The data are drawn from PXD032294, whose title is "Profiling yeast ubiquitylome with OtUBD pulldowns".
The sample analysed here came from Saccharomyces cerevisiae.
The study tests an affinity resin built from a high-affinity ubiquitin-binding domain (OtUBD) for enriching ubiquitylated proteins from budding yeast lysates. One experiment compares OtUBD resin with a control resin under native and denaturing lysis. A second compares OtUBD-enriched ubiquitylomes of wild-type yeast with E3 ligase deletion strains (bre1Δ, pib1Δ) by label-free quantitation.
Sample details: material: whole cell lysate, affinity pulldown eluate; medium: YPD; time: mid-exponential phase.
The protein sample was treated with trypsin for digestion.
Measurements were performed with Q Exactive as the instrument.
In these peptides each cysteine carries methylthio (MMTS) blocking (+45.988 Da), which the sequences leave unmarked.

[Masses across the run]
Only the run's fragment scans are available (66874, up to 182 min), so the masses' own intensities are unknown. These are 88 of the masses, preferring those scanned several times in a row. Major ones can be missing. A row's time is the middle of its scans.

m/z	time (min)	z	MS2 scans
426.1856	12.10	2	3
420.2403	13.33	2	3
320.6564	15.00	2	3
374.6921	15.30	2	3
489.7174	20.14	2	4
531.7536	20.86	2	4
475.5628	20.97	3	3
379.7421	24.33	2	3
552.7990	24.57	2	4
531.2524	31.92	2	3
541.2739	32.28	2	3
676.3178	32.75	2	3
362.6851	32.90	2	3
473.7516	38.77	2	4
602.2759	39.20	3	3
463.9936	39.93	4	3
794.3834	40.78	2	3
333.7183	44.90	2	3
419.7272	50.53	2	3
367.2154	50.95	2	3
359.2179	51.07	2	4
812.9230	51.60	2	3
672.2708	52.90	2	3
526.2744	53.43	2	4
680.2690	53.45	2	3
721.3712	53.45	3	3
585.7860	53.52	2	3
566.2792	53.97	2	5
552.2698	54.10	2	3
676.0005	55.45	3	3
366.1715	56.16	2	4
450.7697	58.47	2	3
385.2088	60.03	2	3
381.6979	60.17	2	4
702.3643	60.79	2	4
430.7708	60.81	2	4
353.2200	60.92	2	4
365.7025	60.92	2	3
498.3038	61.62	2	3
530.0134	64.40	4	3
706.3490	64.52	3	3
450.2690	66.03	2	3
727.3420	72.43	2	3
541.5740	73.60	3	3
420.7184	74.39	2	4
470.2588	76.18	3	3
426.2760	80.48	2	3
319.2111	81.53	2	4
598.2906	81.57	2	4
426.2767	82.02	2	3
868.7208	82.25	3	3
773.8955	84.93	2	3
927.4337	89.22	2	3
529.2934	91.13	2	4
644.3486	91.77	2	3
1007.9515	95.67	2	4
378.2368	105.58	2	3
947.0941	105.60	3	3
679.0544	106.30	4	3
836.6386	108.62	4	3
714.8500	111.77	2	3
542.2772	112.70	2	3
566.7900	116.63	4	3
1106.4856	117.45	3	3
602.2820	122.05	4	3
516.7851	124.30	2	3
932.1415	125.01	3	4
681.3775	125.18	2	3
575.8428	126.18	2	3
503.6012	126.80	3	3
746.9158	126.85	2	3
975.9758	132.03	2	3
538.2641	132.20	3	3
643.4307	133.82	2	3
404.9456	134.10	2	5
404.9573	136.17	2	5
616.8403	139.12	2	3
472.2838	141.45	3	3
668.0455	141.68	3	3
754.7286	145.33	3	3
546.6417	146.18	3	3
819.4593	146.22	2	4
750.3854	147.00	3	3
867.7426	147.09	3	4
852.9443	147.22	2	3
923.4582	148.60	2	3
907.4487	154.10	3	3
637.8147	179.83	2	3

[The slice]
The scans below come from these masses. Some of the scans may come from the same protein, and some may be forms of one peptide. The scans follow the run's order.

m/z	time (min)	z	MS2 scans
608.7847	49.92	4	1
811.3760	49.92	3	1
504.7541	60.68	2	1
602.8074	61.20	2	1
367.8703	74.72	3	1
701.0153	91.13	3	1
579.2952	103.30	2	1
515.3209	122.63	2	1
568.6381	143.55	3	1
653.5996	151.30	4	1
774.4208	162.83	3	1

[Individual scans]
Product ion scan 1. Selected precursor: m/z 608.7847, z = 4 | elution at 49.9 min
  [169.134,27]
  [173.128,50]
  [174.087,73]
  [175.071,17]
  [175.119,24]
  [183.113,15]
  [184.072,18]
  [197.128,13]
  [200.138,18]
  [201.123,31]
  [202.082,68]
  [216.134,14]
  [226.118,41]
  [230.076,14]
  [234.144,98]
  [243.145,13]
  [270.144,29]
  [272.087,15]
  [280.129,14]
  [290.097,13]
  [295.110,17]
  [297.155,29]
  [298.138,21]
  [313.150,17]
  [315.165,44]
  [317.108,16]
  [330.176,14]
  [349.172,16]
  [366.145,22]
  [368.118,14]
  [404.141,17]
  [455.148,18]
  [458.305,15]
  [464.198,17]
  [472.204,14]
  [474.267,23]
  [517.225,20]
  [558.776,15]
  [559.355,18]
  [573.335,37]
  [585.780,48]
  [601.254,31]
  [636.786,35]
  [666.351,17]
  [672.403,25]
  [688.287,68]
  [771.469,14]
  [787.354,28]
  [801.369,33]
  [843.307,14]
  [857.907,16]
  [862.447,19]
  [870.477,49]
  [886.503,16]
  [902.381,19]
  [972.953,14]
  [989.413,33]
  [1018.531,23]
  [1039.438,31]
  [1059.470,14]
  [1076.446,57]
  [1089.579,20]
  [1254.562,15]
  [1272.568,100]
Ion assignments: [(234.144, "y2 +SK"), (349.172, "y3 +D"), (464.198, "y4 +D"), (601.254, "y5 +H"), (688.287, "y6 +S"), (787.354, "y7 +V"), (902.381, "y8 +D"), (989.413, "y9 +S"), (1076.446, "y10 +S"), (1272.568, "y12 +PV"), (636.786, "y12(2+)"), (801.369, "y15(2+) +SNK"), (857.907, "y16(2+) +L"), (1059.470, "y20(2+)"), (202.082, "b2 +NS"), (315.165, "b3 +L"), (216.134, "y2-H2O"), (1254.562, "y12-H2O"), (184.072, "b2-H2O"), (297.155, "b3-H2O"), (298.138, "b3-NH3"), (472.204, "b5-NH3"), (174.087, "a2"), (169.134, "internal PV-CO"), (173.128, "internal SL-CO"), (175.071, "internal SS"), (183.113, "internal SL-H2O"), (197.128, "internal PV"), (201.123, "internal SL"), (230.076, "internal DN"), (243.145, "internal NK"), (272.087, "internal SSD-H2O"), (290.097, "internal SSD"), (317.108, "internal SDN"), (330.176, "internal SNK"), (368.118, "internal HDD"), (404.141, "internal SSDN"), (455.148, "internal SHDD")]
Candidate: NSLSSDNLSNKPVSSDVSHDDSK, probability 0.99

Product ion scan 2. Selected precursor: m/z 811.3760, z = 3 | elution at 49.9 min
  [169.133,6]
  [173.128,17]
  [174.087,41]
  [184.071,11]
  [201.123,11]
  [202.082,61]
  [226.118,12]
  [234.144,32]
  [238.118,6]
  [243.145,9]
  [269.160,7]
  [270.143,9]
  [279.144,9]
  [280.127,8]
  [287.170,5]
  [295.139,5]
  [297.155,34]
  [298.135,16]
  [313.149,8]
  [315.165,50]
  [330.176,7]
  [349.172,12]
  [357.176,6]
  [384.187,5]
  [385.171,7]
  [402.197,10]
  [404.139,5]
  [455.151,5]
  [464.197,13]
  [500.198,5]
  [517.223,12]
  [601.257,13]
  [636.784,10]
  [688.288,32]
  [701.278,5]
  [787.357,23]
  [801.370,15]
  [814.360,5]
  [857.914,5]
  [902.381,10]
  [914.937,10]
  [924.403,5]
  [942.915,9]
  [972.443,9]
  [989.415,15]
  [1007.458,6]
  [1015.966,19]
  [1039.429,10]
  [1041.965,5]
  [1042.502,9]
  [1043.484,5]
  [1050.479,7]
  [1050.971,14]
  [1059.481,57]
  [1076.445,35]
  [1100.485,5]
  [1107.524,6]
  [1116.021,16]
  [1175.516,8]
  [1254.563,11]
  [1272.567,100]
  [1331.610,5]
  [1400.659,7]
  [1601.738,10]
The same neutral mass as scan 1, in a different charge state and at about the same time. The peaks in common include that scan's y8, y9, y10, y12, y12(2+), y15(2+), y16(2+) and y20(2+).
Ion assignments: [(234.144, "y2 +SK"), (349.172, "y3 +D"), (464.197, "y4 +D"), (601.257, "y5 +H"), (688.288, "y6 +S"), (787.357, "y7 +V"), (902.381, "y8 +D"), (989.415, "y9 +S"), (1076.445, "y10 +S"), (1175.516, "y11 +V"), (1272.567, "y12 +P"), (636.784, "y12(2+)"), (1400.659, "y13 +K"), (1601.738, "y15 +SN"), (801.370, "y15(2+)"), (857.914, "y16(2+) +L"), (914.937, "y17(2+) +N"), (972.443, "y18(2+) +D"), (1015.966, "y19(2+) +S"), (1059.481, "y20(2+) +S"), (1116.021, "y21(2+) +L"), (202.082, "b2 +NS"), (315.165, "b3 +L"), (402.197, "b4 +S"), (1254.563, "y12-H2O"), (1007.458, "y19-NH3(2+)"), (1050.479, "y20-H2O(2+)"), (1050.971, "y20-NH3(2+)"), (184.071, "b2-H2O"), (297.155, "b3-H2O"), (298.135, "b3-NH3"), (384.187, "b4-H2O"), (385.171, "b4-NH3"), (701.278, "b7-NH3"), (814.360, "b8-NH3"), (174.087, "a2"), (287.170, "a3"), (173.128, "internal SL-CO"), (201.123, "internal SL"), (243.145, "internal NK"), (330.176, "internal SNK"), (404.139, "internal SSDN"), (455.151, "internal SHDD")]
Candidate: NSLSSDNLSNKPVSSDVSHDDSK, probability 0.99

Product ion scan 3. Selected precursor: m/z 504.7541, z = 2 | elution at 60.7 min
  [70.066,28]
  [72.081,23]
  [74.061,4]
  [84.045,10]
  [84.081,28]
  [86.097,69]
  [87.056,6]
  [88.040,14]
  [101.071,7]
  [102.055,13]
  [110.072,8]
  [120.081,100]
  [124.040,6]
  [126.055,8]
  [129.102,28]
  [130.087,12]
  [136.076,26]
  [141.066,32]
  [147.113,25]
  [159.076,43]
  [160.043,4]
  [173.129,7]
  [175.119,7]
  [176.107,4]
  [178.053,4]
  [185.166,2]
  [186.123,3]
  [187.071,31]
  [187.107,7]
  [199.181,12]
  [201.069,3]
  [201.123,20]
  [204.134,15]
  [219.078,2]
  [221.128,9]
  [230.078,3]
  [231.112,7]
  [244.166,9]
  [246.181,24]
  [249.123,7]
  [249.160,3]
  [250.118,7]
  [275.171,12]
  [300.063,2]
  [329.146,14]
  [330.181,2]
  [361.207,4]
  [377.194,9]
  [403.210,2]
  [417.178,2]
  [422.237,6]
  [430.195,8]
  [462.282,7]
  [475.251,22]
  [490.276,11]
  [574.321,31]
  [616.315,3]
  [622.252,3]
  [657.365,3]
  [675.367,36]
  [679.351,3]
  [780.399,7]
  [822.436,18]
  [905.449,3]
Ion assignments: [(147.113, "y1 +K"), (246.181, "y2 +V"), (361.207, "y3 +D"), (475.251, "y4 +N"), (574.321, "y5 +V"), (675.367, "y6 +T"), (822.436, "y7 +F"), (187.071, "b2 +GE"), (129.102, "y1-H2O"), (130.087, "y1-NH3"), (403.210, "y7-NH3(2+)"), (417.178, "b4-H2O"), (159.076, "a2"), (173.129, "internal TV-CO"), (201.123, "internal TV"), (221.128, "internal FT-CO"), (230.078, "internal ND"), (231.112, "internal FT-H2O"), (249.123, "internal FT"), (329.146, "internal VND"), (430.195, "internal TVND"), (72.081, "imm(V)"), (74.061, "imm(T)"), (84.045, "imm(E-H2O)"), (84.081, "imm(K-NH3)"), (87.056, "imm(N)"), (88.040, "imm(D)"), (102.055, "imm(E)"), (120.081, "imm(F)")]
Candidate: GEFTVNDVK, probability 0.99

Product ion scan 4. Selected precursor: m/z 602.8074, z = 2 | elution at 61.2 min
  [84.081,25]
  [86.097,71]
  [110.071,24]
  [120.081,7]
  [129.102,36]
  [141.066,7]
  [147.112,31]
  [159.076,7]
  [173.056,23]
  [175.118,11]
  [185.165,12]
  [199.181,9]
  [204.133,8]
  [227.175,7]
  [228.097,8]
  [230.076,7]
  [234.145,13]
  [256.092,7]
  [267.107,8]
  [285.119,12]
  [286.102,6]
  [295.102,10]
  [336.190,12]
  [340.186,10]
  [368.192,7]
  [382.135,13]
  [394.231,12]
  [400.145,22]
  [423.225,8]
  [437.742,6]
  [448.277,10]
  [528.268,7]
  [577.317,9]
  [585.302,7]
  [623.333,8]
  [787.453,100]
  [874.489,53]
Ion assignments: [(147.112, "y1 +K"), (234.145, "y2 +S"), (448.277, "y4 +TI"), (577.317, "y5 +E"), (787.453, "y7 +PI"), (394.231, "y7(2+)"), (874.489, "y8 +S"), (437.742, "y8(2+)"), (173.056, "b2 +GD"), (230.076, "b3 +G"), (129.102, "y1-H2O"), (400.145, "b5-H2O"), (141.066, "internal GT-H2O"), (159.076, "internal GT"), (340.186, "internal PIE"), (84.081, "imm(K-NH3)"), (86.097, "imm(L/I)")]
Candidate: GDGTSPIETISK, probability 0.99

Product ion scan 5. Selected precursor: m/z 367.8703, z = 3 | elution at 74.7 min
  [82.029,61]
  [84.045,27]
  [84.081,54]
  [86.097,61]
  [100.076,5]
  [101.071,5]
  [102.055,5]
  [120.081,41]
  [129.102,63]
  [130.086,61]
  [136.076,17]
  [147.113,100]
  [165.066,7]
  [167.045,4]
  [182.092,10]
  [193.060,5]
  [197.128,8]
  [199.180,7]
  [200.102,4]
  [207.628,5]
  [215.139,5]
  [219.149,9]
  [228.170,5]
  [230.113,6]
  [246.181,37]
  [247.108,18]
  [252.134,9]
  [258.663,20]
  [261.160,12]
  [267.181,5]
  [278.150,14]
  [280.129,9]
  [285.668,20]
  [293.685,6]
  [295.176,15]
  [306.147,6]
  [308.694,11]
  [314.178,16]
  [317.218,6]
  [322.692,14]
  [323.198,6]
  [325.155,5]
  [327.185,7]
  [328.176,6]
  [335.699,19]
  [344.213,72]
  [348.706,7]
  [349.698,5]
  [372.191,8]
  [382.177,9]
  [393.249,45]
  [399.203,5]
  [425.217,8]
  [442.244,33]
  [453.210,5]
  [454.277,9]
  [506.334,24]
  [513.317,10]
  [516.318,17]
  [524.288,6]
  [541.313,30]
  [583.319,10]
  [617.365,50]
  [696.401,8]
Ion assignments: [(147.113, "y1 +K"), (317.218, "y3 +GL"), (454.277, "y4 +H"), (583.319, "y5 +E"), (696.401, "y6 +L"), (348.706, "y6(2+)"), (129.102, "y1-H2O"), (130.086, "y1-NH3"), (102.055, "a1"), (84.045, "imm(E-H2O)"), (84.081, "imm(K-NH3)"), (86.097, "imm(L/I)"), (136.076, "imm(Y)")]
Candidate: EYLLEHGLK, probability 0.99

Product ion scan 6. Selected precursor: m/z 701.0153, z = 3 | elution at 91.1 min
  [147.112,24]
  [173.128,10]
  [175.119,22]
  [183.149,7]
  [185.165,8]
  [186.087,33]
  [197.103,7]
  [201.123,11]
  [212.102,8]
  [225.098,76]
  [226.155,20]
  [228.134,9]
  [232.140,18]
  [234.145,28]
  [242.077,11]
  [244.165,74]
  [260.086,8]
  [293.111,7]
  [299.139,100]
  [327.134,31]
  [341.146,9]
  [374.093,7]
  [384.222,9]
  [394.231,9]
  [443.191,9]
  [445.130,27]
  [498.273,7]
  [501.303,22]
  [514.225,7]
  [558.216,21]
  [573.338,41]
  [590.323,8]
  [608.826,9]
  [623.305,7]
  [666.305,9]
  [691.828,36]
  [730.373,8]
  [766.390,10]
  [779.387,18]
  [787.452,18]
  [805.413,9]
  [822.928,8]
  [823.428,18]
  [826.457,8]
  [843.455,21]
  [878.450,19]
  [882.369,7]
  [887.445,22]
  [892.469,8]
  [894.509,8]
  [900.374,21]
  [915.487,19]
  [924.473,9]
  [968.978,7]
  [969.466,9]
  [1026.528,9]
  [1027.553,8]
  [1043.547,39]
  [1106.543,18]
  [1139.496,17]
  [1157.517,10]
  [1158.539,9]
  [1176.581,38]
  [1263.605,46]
Ion assignments: [(147.112, "y1 +K"), (234.145, "y2 +S"), (787.452, "y7"), (394.231, "y7(2+)"), (766.390, "y15(2+)"), (822.928, "y16(2+) +L"), (887.445, "y17(2+) +E"), (968.978, "y18(2+) +Y"), (327.134, "b2 +YY"), (878.450, "y17-H2O(2+)"), (299.139, "a2"), (823.428, "y16(2+) M+1")]
Candidate: YYELGNRGDGTSPIETISK via the M+1 peak, probability 0.90

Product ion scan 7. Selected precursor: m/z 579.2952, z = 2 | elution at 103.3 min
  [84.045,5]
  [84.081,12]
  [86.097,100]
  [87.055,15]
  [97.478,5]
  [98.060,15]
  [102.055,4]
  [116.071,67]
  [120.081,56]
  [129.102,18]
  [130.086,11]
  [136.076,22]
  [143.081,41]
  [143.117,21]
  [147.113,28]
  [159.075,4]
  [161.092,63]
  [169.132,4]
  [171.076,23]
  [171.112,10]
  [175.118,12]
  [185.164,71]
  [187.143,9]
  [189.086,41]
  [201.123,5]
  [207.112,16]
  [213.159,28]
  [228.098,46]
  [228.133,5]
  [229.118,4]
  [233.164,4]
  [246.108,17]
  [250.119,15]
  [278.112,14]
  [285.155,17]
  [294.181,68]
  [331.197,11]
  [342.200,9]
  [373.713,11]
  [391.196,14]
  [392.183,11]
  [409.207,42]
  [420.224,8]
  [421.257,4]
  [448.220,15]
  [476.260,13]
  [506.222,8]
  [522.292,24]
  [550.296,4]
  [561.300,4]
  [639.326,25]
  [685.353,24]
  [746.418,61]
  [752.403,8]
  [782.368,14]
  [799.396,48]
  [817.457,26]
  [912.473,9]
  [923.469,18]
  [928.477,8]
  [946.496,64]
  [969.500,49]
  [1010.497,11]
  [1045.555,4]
Ion assignments: [(147.113, "y1 +K"), (294.181, "y2 +F"), (409.207, "y3 +D"), (522.292, "y4 +I"), (685.353, "y5 +Y"), (799.396, "y6 +N"), (912.473, "y7 +L"), (969.500, "y8 +G"), (189.086, "b2 +ST"), (246.108, "b3 +G"), (129.102, "y1-H2O"), (130.086, "y1-NH3"), (391.196, "y3-H2O"), (392.183, "y3-NH3"), (782.368, "y6-NH3"), (171.076, "b2-H2O"), (228.098, "b3-H2O"), (161.092, "a2"), (143.117, "internal GL-CO"), (159.075, "internal TG"), (171.112, "internal GL"), (201.123, "internal ID-CO"), (228.133, "internal LN"), (229.118, "internal ID"), (250.119, "internal NY-CO"), (278.112, "internal NY"), (285.155, "internal GLN"), (448.220, "internal GLNY"), (506.222, "internal NYID"), (84.081, "imm(K-NH3)"), (86.097, "imm(L/I)"), (87.055, "imm(N)"), (120.081, "imm(F)"), (136.076, "imm(Y)")]
Candidate: STGLNYIDFK, probability 0.99

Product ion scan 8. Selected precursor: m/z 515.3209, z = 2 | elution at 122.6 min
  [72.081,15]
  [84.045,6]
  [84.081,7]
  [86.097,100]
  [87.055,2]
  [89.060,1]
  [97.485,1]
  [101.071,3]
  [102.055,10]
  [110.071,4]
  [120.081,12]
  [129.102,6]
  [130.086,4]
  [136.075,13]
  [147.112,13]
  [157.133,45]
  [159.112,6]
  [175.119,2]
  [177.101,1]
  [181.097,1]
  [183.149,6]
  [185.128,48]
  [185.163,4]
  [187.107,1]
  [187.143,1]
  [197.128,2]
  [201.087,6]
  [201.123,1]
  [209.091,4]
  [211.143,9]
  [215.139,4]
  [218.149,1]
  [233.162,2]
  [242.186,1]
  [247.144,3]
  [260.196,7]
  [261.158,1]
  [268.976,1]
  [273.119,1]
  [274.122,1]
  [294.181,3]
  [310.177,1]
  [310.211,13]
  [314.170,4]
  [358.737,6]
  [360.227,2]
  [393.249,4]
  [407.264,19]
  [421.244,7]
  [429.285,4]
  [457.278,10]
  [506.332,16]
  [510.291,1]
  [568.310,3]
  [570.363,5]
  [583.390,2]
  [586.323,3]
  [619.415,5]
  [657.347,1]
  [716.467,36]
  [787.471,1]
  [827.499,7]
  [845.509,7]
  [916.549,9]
Ion assignments: [(147.112, "y1 +K"), (260.196, "y2 +L"), (407.264, "y3 +F"), (506.332, "y4 +V"), (619.415, "y5 +I"), (310.211, "y5(2+)"), (716.467, "y6 +P"), (358.737, "y6(2+)"), (845.509, "y7 +E"), (916.549, "y8 +A"), (185.128, "b2 +LA"), (314.170, "b3 +E"), (129.102, "y1-H2O"), (130.086, "y1-NH3"), (242.186, "y2-H2O"), (827.499, "y7-H2O"), (157.133, "a2"), (183.149, "internal PI-CO"), (201.087, "internal AE"), (211.143, "internal PI"), (233.162, "internal FL-CO"), (247.144, "internal VF"), (261.158, "internal FL"), (360.227, "internal IVF"), (457.278, "internal PIVF"), (570.363, "internal PIVFL"), (72.081, "imm(V)"), (84.045, "imm(E-H2O)"), (84.081, "imm(K-NH3)"), (86.097, "imm(L/I)"), (102.055, "imm(E)"), (120.081, "imm(F)")]
Candidate: LAEPIVFLK, probability 0.99

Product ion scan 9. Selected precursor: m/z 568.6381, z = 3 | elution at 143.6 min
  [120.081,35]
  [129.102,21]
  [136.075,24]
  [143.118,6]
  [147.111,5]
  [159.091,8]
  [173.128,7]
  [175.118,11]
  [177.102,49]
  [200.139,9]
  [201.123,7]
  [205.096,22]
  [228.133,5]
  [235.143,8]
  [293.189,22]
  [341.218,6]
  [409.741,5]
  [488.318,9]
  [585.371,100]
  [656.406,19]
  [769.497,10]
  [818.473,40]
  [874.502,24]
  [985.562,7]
Ion assignments: [(175.118, "y1 +R"), (488.318, "y4 +SIL"), (585.371, "y5 +P"), (293.189, "y5(2+)"), (656.406, "y6 +A"), (769.497, "y7 +I"), (985.562, "y9 +SE"), (205.096, "b2 +GF"), (177.102, "a2"), (173.128, "internal LS-CO"), (201.123, "internal LS"), (120.081, "imm(F)")]
Candidate: GFETNGLSEIAPSILR, probability 0.90

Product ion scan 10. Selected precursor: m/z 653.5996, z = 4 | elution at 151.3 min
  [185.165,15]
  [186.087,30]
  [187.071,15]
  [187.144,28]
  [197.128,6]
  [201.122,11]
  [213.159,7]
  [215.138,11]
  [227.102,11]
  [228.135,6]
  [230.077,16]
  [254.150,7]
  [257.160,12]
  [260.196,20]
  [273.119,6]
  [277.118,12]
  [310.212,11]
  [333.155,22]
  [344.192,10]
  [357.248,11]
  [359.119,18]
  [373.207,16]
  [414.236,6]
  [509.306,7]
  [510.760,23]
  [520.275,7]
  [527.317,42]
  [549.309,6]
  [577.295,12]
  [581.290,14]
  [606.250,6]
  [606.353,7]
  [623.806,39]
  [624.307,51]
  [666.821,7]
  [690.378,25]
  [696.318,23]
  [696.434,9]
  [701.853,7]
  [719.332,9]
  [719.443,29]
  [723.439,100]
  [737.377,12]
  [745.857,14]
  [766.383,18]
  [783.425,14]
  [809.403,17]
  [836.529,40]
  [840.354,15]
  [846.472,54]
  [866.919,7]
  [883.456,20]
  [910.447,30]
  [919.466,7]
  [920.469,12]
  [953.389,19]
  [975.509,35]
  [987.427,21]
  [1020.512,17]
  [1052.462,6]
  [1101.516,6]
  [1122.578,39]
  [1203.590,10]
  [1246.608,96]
Ion assignments: [(260.196, "y2 +LK"), (883.456, "y7"), (1020.512, "y8 +H"), (510.760, "y8(2+)"), (1246.608, "y10 +PE"), (623.806, "y10(2+)"), (701.853, "y12(2+) +GV"), (737.377, "y13(2+) +A"), (809.403, "y15(2+) +SG"), (187.071, "b2 +DA"), (414.236, "b4 +VK"), (527.317, "b5 +I"), (723.439, "b7 +PV"), (836.529, "b8 +I"), (509.306, "b5-H2O"), (186.087, "internal GAG"), (228.135, "internal AGV"), (254.150, "internal GVP"), (273.119, "internal SGAG"), (310.212, "internal IPV"), (624.307, "y10(2+) M+1")]
Candidate: DAVKIPVIASSGAGVPEHFEEAFLK, probability 0.99

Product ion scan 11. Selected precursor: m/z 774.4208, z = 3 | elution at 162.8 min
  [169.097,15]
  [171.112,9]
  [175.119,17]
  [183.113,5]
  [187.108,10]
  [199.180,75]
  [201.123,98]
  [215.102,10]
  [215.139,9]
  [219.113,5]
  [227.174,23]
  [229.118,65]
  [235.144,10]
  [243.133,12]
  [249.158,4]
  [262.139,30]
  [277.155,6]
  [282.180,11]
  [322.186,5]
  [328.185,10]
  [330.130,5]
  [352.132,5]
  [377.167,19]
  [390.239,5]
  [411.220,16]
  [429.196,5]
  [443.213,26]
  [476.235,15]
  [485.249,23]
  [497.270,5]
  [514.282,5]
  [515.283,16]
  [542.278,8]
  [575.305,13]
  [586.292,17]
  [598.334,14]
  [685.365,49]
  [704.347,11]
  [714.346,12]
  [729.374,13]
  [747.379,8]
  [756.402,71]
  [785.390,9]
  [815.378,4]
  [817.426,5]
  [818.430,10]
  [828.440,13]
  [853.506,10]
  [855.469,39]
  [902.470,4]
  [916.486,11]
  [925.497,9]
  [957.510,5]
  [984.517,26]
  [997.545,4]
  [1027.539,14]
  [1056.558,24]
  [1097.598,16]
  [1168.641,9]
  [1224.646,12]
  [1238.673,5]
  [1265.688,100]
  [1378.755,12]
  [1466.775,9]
Ion assignments: [(175.119, "y1 +R"), (322.186, "y2 +F"), (485.249, "y3 +Y"), (598.334, "y4 +L"), (685.365, "y5 +S"), (756.402, "y6 +A"), (855.469, "y7 +V"), (984.517, "y8 +E"), (1097.598, "y9 +L"), (1168.641, "y10 +A"), (1265.688, "y11 +P"), (1378.755, "y12 +I"), (229.118, "b2 +DI"), (328.185, "b3 +V"), (443.213, "b4 +D"), (542.278, "b5 +V"), (815.378, "b8 +DGT"), (1056.558, "b10 +KI"), (1224.646, "b12 +PA"), (1466.775, "b14 +LE"), (201.123, "a2"), (169.097, "internal PA"), (171.112, "internal VA"), (187.108, "internal VD-CO"), (215.102, "internal VD"), (215.139, "internal LE-CO"), (243.133, "internal LE"), (249.158, "internal LY-CO"), (277.155, "internal LY"), (282.180, "internal IPA"), (330.130, "internal DVD"), (411.220, "internal PALE"), (429.196, "internal VDVD")]
Candidate: DIVDVDGTKIPALEVASLYFR, probability 0.99

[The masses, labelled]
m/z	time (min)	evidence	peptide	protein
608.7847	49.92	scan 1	NSLSSDNLSNKPVSSDVSHDDSK	ALY1
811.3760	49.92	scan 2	NSLSSDNLSNKPVSSDVSHDDSK	ALY1
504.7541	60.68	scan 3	GEFTVNDVK	HIS7
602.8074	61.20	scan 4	GDGTSPIETISK	HIS7
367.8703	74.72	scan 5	EYLLEHGLK	HIS7
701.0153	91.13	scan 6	YYELGNRGDGTSPIETISK via the M+1 peak	HIS7
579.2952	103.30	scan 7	STGLNYIDFK	HIS7
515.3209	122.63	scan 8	LAEPIVFLK	ALY1
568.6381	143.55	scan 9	GFETNGLSEIAPSILR	ALY1
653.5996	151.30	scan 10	DAVKIPVIASSGAGVPEHFEEAFLK	HIS7
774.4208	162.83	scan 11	DIVDVDGTKIPALEVASLYFR	HIS7

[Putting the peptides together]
- Scans 1, 2, 8 and 9: 3 peptides of Arrestin-related trafficking adapter 6 (ALY1, P36117). These scans cover residues 42-66 and 181-203 of its 915 residues.
- Scans 3, 4, 5, 6, 7, 10 and 11: 7 peptides of Imidazole glycerol phosphate synthase hisHF (HIS7, P33734). These scans cover residues 99-108, 335-355, 374-392, 490-514 and 529-546 of its 552 residues.